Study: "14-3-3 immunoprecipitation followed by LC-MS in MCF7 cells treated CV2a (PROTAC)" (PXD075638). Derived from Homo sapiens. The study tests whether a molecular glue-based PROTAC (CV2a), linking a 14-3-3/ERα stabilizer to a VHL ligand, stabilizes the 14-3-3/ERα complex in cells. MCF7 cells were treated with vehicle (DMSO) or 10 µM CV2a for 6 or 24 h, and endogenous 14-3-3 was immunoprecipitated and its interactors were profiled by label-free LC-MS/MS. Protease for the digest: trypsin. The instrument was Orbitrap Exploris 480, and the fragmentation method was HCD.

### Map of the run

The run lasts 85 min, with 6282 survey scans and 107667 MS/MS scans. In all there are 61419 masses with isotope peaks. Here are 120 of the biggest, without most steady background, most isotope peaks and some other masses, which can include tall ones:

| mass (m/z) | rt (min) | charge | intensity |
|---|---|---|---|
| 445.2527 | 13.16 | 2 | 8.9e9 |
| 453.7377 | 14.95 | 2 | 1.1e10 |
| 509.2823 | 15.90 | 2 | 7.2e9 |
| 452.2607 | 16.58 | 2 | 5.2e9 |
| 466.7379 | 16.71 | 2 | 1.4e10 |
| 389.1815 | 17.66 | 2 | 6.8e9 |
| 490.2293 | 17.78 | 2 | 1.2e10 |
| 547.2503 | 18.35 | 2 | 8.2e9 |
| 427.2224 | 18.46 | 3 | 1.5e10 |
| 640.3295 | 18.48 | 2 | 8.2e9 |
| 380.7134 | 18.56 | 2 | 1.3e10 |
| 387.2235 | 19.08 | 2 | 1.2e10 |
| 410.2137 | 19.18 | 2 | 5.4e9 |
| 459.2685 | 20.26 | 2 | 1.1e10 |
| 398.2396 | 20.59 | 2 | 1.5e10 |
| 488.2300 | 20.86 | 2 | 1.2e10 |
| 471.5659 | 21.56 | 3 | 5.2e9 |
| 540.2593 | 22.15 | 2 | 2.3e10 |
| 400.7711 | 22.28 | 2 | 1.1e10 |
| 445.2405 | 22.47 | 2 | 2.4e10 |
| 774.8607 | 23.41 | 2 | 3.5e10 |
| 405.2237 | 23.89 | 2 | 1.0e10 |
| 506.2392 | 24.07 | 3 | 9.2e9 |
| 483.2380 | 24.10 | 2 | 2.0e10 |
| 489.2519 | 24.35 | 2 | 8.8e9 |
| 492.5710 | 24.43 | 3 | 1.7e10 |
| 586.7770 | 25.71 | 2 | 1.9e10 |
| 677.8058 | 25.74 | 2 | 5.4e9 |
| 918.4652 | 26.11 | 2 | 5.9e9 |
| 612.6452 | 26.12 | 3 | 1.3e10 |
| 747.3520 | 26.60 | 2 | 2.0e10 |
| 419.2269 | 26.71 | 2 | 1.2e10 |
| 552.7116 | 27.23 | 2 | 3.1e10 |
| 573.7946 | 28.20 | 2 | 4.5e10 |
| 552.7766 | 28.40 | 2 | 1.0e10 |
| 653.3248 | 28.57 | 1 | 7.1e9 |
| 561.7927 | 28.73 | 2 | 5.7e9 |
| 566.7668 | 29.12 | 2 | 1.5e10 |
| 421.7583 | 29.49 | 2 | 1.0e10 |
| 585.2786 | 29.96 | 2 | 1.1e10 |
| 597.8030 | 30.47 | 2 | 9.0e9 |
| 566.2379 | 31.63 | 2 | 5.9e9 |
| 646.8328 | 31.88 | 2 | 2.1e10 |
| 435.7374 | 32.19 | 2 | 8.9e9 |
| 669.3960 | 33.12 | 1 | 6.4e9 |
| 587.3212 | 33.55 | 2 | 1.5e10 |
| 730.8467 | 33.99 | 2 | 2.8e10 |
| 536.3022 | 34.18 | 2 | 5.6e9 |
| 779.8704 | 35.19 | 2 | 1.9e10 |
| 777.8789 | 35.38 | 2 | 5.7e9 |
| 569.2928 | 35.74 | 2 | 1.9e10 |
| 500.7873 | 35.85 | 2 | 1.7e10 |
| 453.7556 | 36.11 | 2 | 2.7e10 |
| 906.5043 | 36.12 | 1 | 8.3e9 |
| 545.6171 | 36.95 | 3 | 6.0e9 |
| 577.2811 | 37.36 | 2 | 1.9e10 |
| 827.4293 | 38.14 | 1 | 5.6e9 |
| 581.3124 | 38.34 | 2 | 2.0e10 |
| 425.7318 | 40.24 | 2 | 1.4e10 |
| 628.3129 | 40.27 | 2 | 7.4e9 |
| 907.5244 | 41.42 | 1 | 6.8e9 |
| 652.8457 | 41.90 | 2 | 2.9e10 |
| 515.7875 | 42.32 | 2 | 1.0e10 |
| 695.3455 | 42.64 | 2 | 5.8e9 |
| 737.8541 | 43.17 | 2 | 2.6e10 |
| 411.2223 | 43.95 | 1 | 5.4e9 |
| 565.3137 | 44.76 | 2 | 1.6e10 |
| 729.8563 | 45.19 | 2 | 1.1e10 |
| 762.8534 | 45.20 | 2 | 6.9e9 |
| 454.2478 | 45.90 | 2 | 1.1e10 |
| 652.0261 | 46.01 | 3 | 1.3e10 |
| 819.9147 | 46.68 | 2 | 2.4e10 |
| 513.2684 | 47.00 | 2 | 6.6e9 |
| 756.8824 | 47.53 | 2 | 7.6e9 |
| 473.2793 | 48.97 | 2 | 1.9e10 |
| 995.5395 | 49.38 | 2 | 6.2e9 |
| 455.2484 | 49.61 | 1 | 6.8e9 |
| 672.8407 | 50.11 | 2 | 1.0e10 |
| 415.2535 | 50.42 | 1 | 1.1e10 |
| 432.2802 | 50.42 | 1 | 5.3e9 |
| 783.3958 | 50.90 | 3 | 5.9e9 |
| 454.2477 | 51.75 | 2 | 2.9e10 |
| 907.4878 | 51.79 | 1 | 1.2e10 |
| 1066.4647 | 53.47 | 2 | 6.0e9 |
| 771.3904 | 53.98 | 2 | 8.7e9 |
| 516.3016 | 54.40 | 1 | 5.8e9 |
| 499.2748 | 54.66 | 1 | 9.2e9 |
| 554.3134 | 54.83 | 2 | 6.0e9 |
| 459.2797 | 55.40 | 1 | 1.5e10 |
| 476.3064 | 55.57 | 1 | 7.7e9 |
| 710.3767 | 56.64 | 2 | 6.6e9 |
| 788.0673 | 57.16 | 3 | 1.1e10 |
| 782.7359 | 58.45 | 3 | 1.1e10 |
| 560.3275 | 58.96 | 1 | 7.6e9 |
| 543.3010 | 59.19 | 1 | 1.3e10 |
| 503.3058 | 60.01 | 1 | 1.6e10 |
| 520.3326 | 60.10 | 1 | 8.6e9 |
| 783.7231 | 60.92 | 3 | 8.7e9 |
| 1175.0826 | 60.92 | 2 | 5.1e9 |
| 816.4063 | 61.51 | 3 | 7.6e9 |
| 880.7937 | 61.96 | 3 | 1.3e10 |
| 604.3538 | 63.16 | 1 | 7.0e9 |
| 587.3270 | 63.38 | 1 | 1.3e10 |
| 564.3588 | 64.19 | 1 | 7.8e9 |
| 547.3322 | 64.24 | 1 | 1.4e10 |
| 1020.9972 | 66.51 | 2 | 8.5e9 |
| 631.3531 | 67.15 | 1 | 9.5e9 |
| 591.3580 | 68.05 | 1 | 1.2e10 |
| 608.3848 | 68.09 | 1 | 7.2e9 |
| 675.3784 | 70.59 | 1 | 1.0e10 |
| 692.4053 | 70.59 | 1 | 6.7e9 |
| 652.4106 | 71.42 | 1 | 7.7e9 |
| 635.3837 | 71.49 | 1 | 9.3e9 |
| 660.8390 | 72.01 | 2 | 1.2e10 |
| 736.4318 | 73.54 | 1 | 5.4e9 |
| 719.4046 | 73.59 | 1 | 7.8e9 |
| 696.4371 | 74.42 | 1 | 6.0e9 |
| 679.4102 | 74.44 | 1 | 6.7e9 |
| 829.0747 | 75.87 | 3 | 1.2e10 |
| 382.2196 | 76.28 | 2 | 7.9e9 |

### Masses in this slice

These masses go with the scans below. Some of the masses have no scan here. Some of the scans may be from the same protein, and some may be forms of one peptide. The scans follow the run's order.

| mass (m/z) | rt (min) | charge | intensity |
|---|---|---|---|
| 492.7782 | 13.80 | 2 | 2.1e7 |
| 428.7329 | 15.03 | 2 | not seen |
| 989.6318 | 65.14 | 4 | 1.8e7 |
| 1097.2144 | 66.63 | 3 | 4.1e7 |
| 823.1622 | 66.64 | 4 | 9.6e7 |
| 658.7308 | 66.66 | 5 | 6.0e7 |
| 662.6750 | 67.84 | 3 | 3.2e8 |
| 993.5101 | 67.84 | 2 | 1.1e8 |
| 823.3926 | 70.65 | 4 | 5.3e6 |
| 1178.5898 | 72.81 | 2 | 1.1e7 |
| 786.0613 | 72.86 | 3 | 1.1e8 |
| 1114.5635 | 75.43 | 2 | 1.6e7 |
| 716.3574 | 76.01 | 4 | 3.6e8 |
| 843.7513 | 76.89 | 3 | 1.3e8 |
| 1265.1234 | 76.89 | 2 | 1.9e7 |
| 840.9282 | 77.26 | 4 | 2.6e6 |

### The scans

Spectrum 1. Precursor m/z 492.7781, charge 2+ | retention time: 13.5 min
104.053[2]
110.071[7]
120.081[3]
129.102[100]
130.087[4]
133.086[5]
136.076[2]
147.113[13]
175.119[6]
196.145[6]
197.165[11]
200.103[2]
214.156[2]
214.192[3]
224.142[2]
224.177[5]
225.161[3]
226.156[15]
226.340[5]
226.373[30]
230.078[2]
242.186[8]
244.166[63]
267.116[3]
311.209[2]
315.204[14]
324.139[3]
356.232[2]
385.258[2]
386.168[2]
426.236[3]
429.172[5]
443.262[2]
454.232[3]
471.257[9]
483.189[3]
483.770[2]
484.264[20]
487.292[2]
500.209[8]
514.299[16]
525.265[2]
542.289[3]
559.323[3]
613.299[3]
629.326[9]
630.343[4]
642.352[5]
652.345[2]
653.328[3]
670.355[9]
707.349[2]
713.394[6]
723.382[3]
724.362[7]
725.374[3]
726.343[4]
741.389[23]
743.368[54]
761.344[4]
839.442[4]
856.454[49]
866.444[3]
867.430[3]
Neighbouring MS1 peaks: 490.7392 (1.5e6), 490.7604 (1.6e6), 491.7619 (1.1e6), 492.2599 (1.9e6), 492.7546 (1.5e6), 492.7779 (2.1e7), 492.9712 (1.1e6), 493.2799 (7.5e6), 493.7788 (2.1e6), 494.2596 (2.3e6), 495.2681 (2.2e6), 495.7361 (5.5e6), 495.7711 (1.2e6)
Fragment matches: y1+ = 147.113, y2+ = 244.166, y3+ = 315.204, y4+ = 443.262, y5+ = 514.299, y6+ = 629.326, y7+ = 743.368, y8+ = 856.454, b2+ = 242.186, b3+ = 356.232, b4+ = 471.257, b5+ = 542.289, b6+ = 670.355, b7+ = 741.389, y1-H2O+ = 129.102, y1-NH3+ = 130.087, y2-H2O+ = 226.156, y4-NH3+ = 426.236, y7-NH3+ = 726.343, b2-H2O+ = 224.177, b2-NH3+ = 225.161, b4-NH3+ = 454.232, b5-NH3+ = 525.265, b6-H2O+ = 652.345, b6-NH3+ = 653.328, b7-H2O+ = 723.382, b7-NH3+ = 724.362, a2+ = 214.192, a7+ = 713.394, precursor-H2O++ = 483.770, precursor-NH3++ = 484.264, internal AQ = 200.103, internal ND = 230.078, internal DAQA = 386.168, internal NDAQ = 429.172
Peptide matches:
* KLNDAQAPK	very high, 99%
Protein: Immunoglobulin G-binding protein A (spa, P38507, Staphylococcus aureus), a common contaminant

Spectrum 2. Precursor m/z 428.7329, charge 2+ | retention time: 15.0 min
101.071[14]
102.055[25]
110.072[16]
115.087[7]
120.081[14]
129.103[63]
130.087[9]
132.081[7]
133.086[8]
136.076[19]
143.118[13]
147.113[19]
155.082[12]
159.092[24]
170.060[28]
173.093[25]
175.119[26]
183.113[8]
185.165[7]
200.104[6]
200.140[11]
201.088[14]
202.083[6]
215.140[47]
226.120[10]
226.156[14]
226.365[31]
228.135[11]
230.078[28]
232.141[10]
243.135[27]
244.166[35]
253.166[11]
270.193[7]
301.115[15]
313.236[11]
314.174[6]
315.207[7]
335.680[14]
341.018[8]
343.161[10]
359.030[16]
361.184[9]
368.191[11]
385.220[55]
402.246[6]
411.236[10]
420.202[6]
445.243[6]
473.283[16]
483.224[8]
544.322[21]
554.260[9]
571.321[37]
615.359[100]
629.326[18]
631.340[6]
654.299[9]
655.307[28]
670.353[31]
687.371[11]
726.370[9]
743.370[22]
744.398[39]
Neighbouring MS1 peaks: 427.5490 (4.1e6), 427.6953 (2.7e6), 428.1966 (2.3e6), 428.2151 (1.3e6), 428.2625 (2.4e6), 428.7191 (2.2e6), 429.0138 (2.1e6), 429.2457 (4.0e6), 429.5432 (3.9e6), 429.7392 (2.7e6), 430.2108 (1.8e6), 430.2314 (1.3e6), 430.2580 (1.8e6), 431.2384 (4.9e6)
Compared with scan 1, this peptide measures about 128.09 Da lighter. Shared peaks include scan 1's y1+, y2+, y3+, y6+ and y7+. Shifted by that mass: scan 1's b3+ to 228.135 (b2+ here), b4+ to 343.161 (b3+ here).
Fragment matches: y1+ = 147.113, y2+ = 244.166, y3+ = 315.207, y6+ = 629.326, y7+ = 743.370, b2+ = 228.135, b3+ = 343.161, y1-H2O+ = 129.103, y1-NH3+ = 130.087, y2-H2O+ = 226.156, a2+ = 200.140, Q immonium = 101.071
Peptide matches:
* LNDAQAPK	high, 90%
Protein: Immunoglobulin G-binding protein A (spa, P38507, Staphylococcus aureus), a common contaminant

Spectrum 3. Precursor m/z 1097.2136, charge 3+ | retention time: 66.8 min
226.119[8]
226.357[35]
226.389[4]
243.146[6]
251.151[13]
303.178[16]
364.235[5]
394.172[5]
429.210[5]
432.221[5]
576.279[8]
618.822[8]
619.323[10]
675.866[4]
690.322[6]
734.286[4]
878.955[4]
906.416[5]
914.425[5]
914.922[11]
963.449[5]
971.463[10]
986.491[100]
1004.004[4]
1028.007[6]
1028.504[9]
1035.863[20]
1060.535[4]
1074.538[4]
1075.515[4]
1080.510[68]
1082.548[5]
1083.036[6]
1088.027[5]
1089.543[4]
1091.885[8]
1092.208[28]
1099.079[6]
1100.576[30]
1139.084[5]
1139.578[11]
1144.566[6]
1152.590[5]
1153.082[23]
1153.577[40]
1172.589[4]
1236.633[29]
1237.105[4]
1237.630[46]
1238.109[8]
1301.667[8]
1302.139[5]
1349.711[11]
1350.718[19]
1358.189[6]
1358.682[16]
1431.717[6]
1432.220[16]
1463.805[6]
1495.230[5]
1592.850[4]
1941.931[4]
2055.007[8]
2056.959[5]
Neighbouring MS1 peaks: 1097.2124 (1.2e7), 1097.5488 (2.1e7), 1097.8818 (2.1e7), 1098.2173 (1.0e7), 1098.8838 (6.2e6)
Fragment matches: y2+ = 303.178, y3+ = 432.221, y8+ = 986.491, y10+ = 1236.633, y10++ = 618.822, y11+ = 1349.711, b4+ = 429.210, b5+ = 576.279, b6+ = 690.322, b9+ = 1075.515, b15++ = 914.425, y9-NH3+ = 1082.548, internal ILH = 364.235, y10++ isotope = 619.323
Peptide matches:
* ADNKFNKEQQNAFYEILHLPNLTEEQR	high, 90%
Protein: Immunoglobulin G-binding protein A (spa, P38507, Staphylococcus aureus), a common contaminant

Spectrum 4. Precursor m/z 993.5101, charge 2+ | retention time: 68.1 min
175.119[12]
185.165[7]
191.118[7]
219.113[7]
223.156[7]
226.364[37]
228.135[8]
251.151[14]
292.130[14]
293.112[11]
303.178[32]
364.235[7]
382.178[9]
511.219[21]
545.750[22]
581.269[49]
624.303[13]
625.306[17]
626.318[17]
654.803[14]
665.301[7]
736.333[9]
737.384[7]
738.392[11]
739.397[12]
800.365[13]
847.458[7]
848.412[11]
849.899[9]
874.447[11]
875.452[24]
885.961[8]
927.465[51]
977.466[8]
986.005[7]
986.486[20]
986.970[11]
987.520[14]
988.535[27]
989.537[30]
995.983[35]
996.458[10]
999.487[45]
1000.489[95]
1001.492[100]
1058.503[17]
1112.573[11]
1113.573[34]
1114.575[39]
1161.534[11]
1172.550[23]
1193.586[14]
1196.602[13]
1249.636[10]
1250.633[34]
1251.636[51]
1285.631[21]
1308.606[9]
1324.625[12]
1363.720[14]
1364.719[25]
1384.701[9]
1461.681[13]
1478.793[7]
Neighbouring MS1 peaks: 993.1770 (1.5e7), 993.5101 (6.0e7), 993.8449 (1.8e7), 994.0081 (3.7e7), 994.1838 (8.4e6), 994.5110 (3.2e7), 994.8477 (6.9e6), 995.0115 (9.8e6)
Fragment matches: y1+ = 175.119, y2+ = 303.178, y8+ = 999.487, y9+ = 1112.573, y10+ = 1249.636, b2+ = 219.113, b3+ = 382.178, b4+ = 511.219, b5+ = 624.303, b6+ = 737.384, b7+ = 874.447, b8+ = 987.520, y14-H2O++ = 875.452, a2+ = 191.118
Peptide matches:
* AFYEILHLPNLNEEQR	very high, 99%
Protein: Immunoglobulin G-binding protein A (spa, P38507, Staphylococcus aureus), a common contaminant

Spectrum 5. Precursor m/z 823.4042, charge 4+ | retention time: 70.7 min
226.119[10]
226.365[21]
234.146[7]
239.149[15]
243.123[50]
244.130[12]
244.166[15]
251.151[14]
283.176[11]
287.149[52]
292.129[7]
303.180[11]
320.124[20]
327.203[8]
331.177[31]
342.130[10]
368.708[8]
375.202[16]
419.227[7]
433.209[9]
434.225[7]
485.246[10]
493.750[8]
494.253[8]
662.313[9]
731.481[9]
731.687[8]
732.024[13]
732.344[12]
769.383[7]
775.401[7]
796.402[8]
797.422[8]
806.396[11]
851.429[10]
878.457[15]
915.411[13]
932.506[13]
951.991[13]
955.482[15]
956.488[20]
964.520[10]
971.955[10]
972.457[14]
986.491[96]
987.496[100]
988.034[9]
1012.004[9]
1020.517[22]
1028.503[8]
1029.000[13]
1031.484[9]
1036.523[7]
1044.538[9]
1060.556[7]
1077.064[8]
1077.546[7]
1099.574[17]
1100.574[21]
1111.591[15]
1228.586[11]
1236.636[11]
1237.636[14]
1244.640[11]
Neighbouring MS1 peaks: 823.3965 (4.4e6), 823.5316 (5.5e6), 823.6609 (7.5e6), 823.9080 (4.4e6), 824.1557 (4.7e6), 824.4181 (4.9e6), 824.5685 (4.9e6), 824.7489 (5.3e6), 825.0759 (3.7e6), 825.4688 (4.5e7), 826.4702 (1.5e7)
Fragment matches: none made
Peptide matches: not identified

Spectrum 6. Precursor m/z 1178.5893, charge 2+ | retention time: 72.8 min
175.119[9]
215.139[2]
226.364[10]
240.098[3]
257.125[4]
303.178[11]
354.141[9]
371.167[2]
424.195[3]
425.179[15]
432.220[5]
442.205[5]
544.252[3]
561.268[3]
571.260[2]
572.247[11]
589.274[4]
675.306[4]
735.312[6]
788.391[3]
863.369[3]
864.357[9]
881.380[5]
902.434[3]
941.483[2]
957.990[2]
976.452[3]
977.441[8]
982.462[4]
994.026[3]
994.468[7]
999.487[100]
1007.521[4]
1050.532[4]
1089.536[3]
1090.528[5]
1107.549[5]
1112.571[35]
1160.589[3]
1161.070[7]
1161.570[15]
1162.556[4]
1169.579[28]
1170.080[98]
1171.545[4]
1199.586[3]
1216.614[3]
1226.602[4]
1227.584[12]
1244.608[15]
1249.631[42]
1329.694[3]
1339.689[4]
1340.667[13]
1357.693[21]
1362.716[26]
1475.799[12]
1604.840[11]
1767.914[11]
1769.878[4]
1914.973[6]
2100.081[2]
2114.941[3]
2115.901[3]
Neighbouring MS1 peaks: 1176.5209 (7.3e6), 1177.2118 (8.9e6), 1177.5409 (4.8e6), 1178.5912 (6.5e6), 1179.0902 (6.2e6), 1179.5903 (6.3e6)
Compared with scan 4, the neutral mass is about 370.16 Da heavier. Recurring here: that scan's y1+, y2+, y8+, y9+ and y10+. Moved by the same mass: scan 4's b2+ to 589.274 (b5+ here), b4+ to 881.380 (b7+ here), b5+ to 994.468 (b8+ here), b6+ to 1107.549 (b9+ here), b7+ to 1244.608 (b10+ here).
Fragment matches: y1+ = 175.119, y2+ = 303.178, y3+ = 432.220, y4+ = 561.268, y5+ = 675.306, y6+ = 788.391, y7+ = 902.434, y8+ = 999.487, y9+ = 1112.571, y10+ = 1249.631, y11+ = 1362.716, y12+ = 1475.799, y13+ = 1604.840, y14+ = 1767.914, y15+ = 1914.973, y15++ = 957.990, y17++ = 1050.532, b2+ = 257.125, b3+ = 371.167, b4+ = 442.205, b5+ = 589.274, b7+ = 881.380, b8+ = 994.468, b9+ = 1107.549, b10+ = 1244.608, b11+ = 1357.693, y8-NH3+ = 982.462, b2-NH3+ = 240.098, b3-NH3+ = 354.141, b4-H2O+ = 424.195, b4-NH3+ = 425.179, b5-H2O+ = 571.260, b5-NH3+ = 572.247, b6-NH3+ = 735.312, b7-H2O+ = 863.369, b7-NH3+ = 864.357, b8-H2O+ = 976.452, b8-NH3+ = 977.441, b9-H2O+ = 1089.536, b9-NH3+ = 1090.528, b10-H2O+ = 1226.602, b10-NH3+ = 1227.584, b11-H2O+ = 1339.689, b11-NH3+ = 1340.667, a10+ = 1216.614, a11+ = 1329.694, precursor-H2O++ = 1169.579, precursor-NH3++ = 1170.080
Peptide matches:
* QQNAFYEILHLPNLNEEQR	very high, 99%
Protein: Immunoglobulin G-binding protein A (spa, P38507, Staphylococcus aureus), a common contaminant

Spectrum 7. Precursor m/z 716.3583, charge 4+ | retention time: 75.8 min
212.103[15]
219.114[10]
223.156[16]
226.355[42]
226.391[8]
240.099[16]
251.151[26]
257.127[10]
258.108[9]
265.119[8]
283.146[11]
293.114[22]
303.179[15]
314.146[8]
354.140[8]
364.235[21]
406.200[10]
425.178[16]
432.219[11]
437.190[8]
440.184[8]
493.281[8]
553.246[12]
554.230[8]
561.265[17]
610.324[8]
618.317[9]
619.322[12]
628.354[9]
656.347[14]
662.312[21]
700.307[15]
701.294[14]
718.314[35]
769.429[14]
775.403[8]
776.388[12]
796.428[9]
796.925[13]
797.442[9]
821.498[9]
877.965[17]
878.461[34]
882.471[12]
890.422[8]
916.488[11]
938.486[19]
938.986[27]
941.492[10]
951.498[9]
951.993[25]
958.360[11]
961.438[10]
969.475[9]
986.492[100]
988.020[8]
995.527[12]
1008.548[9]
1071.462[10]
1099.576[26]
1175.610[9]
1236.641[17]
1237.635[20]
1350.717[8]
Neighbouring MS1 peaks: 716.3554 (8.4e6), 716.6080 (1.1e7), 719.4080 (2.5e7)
Fragment matches: y2+ = 303.179, y3+ = 432.219, y4+ = 561.265, y5+ = 662.312, y6+ = 775.403, y8+ = 986.492, y9+ = 1099.576, y10+ = 1236.641, y13++ = 796.428, y14++ = 877.965, y15++ = 951.498, b8+ = 961.438, y8-NH3+ = 969.475, b7-NH3++ = 437.190, internal QNA = 314.146, internal ILH = 364.235, internal YEI = 406.200, internal FYE = 440.184, internal EILH = 493.281, y13++ isotope = 796.925, y14++ isotope = 878.461, y10+ isotope = 1237.635
Peptide matches:
* FN[Deamidated]KEQQNAFYEILHLPNLTEEQR	very low, 35%
* FNKEQQN[Deamidated]AFYEILHLPNLTEEQR	very low, 35%
* FNKEQQ[Deamidated]NAFYEILHLPNLTEEQR	very low, 10%
* FNKEQ[Deamidated]QNAFYEILHLPNLTEEQR	very low, 10%
Protein: Immunoglobulin G-binding protein A (spa, P38507, Staphylococcus aureus), a common contaminant

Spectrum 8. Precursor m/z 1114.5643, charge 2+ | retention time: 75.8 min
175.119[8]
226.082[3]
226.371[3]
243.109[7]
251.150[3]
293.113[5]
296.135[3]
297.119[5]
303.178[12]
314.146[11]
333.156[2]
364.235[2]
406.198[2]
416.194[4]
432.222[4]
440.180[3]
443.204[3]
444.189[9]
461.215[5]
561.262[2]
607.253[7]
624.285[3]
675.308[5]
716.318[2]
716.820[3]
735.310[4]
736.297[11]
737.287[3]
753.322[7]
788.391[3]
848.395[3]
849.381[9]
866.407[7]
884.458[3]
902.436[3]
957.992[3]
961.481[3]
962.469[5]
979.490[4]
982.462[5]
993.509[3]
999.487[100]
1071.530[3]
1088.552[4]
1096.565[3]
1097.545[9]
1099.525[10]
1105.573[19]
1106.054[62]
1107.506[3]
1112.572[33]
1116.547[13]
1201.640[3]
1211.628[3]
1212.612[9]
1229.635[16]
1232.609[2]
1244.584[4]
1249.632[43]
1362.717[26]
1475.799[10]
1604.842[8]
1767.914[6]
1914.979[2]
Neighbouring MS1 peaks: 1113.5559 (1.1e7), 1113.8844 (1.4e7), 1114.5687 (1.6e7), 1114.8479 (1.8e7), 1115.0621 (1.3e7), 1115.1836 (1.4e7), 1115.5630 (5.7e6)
Relative to scan 6, this peptide measures about 128.05 Da lighter. The peaks in common include that scan's y9+, y10+, y11+, y12+, y13+, y14+, y15+ and y15++. Moved by the same mass: that scan's b4+ to 314.146 (b3+ here), b5+ to 461.215 (b4+ here), b7+ to 753.322 (b6+ here), b8+ to 866.407 (b7+ here), b9+ to 979.490 (b8+ here).
Fragment matches: y1+ = 175.119, y2+ = 303.178, y3+ = 432.222, y4+ = 561.262, y5+ = 675.308, y6+ = 788.391, y7+ = 902.436, y8+ = 999.487, y9+ = 1112.572, y10+ = 1249.632, y11+ = 1362.717, y12+ = 1475.799, y13+ = 1604.842, y14+ = 1767.914, y14++ = 884.458, y15+ = 1914.979, y15++ = 957.992, y16++ = 993.509, b2+ = 243.109, b3+ = 314.146, b4+ = 461.215, b5+ = 624.285, b6+ = 753.322, b7+ = 866.407, b8+ = 979.490, b9+ = 1116.547, b10+ = 1229.635, y8-NH3+ = 982.462, y10-NH3+ = 1232.609, b2-NH3+ = 226.082, b3-H2O+ = 296.135, b3-NH3+ = 297.119, b4-H2O+ = 443.204, b4-NH3+ = 444.189, b5-NH3+ = 607.253, b6-H2O+ = 735.310, b6-NH3+ = 736.297, b7-H2O+ = 848.395, b7-NH3+ = 849.381, b8-H2O+ = 961.481, b8-NH3+ = 962.469, b9-NH3+ = 1099.525, b10-H2O+ = 1211.628, b10-NH3+ = 1212.612, a9+ = 1088.552, a10+ = 1201.640, precursor-NH3++ = 1106.054, internal LH = 251.150, internal YE = 293.113, internal NAF = 333.156, internal ILH = 364.235, internal YEI = 406.198, internal FYE = 440.180
Peptide matches:
* QNAFYEILHLPNLNEEQR	very high, 99%
Protein: Immunoglobulin G-binding protein A (spa, P38507, Staphylococcus aureus), a common contaminant

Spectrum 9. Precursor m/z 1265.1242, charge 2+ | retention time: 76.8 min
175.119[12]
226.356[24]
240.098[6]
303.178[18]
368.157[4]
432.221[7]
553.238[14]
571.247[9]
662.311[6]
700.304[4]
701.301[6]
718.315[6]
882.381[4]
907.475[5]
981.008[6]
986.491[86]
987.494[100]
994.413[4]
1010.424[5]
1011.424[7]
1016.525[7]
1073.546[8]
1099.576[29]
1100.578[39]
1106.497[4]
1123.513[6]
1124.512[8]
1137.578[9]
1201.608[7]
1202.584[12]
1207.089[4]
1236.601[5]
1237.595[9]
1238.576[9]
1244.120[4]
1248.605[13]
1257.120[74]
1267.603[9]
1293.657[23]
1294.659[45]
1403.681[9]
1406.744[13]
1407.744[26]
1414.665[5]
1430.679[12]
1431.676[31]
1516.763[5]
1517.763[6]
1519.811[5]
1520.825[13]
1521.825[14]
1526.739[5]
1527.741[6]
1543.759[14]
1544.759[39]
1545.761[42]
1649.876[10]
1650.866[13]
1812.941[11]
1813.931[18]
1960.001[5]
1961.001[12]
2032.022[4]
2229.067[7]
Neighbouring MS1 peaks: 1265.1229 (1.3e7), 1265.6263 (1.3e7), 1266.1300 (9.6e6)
Against scan 3, this peptide measures about 760.39 Da lighter. Shared peaks include that scan's y2+, y3+ and y8+.
Fragment matches: y1+ = 175.119, y2+ = 303.178, y3+ = 432.221, y5+ = 662.311, y8+ = 986.491, y9+ = 1099.576, y10+ = 1293.657, y11+ = 1406.744, b5+ = 571.247, b6+ = 718.315, b8+ = 1010.424, b9+ = 1123.513, b10+ = 1236.601, b11+ = 1430.679, b12+ = 1543.759, b2-H2O+ = 240.098, b3-H2O+ = 368.157, b5-H2O+ = 553.238, b6-H2O+ = 700.304, b12-NH3+ = 1526.739, y8+ isotope = 987.494, y9+ isotope = 1100.578, b12-NH3+ isotope = 1527.741
Peptide matches:
* EQQNAFYEILH[Carbamidomethyl]LPNLTEEQR	high, 90%
Protein: Immunoglobulin G-binding protein A (spa, P38507, Staphylococcus aureus), a common contaminant

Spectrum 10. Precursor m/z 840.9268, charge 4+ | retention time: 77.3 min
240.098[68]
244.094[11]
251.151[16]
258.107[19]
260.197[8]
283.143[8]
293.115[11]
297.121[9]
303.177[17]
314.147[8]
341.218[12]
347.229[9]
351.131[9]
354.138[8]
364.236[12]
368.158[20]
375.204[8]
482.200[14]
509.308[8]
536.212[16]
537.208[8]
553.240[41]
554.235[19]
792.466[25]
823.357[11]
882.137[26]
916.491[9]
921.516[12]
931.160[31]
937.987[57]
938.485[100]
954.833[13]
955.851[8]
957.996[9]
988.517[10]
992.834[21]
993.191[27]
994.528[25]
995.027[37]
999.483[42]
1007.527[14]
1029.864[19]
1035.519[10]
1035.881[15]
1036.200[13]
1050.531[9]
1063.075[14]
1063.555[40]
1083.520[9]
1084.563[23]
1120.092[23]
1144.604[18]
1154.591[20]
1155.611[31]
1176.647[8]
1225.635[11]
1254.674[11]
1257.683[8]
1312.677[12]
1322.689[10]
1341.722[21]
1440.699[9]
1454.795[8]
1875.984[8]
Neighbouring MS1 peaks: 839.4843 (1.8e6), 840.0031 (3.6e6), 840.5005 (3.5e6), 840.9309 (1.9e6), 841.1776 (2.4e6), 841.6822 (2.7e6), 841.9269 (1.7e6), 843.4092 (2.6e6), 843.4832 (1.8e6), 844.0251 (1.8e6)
Fragment matches: y2+ = 260.197, y3+ = 347.229, y7+ = 792.466, y16++ = 937.987, y17++ = 994.528, b2+ = 258.107, b2-H2O+ = 240.098, b3-H2O+ = 368.158, b4-H2O+ = 482.200, b5-H2O+ = 553.240, internal QNA = 314.147, internal ILH = 364.236, y16++ isotope = 938.485, y17++ isotope = 995.027
Peptide matches:
* EQQNAFYEILHLPNLTEEQRN[Deamidated]GFIQSLK	moderate, 75%
* EQQNAFYEILHLPN[Deamidated]LTEEQRNGFIQSLK	very low, 10%
Protein: Immunoglobulin G-binding protein A (spa, P38507, Staphylococcus aureus), a common contaminant

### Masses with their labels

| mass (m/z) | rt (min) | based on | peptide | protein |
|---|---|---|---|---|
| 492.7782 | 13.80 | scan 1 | KLNDAQAPK | spa of Staphylococcus aureus, a contaminant |
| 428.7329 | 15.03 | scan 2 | LNDAQAPK | spa of Staphylococcus aureus, a contaminant |
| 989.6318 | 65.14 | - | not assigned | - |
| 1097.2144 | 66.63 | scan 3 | ADNKFNKEQQNAFYEILHLPNLTEEQR | spa of Staphylococcus aureus, a contaminant |
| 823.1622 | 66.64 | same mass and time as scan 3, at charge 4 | ADNKFNKEQQNAFYEILHLPNLTEEQR | spa of Staphylococcus aureus, a contaminant |
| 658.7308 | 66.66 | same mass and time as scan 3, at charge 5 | ADNKFNKEQQNAFYEILHLPNLTEEQR | spa of Staphylococcus aureus, a contaminant |
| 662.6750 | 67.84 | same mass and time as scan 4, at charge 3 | AFYEILHLPNLNEEQR | spa of Staphylococcus aureus, a contaminant |
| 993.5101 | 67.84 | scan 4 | AFYEILHLPNLNEEQR | spa of Staphylococcus aureus, a contaminant |
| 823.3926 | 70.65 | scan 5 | not assigned | - |
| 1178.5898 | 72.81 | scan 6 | QQNAFYEILHLPNLNEEQR | spa of Staphylococcus aureus, a contaminant |
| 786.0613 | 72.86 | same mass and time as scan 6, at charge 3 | QQNAFYEILHLPNLNEEQR | spa of Staphylococcus aureus, a contaminant |
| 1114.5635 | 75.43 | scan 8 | QNAFYEILHLPNLNEEQR | spa of Staphylococcus aureus, a contaminant |
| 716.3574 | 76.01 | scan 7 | FN[Deamidated]KEQQNAFYEILHLPNLTEEQR (site uncertain) | spa of Staphylococcus aureus, a contaminant |
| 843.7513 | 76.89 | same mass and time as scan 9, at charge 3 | EQQNAFYEILH[Carbamidomethyl]LPNLTEEQR | spa of Staphylococcus aureus, a contaminant |
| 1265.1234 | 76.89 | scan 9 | EQQNAFYEILH[Carbamidomethyl]LPNLTEEQR | spa of Staphylococcus aureus, a contaminant |
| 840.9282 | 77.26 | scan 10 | EQQNAFYEILHLPNLTEEQRN[Deamidated]GFIQSLK (site uncertain) | spa of Staphylococcus aureus, a contaminant |

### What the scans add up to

- Scans 1, 2, 3, 4, 6, 7, 8, 9 and 10: 9 peptides of Immunoglobulin G-binding protein A (spa, P38507, Staphylococcus aureus), a common contaminant. These scans cover residues 220-238 and 261-304 of its 508 residues.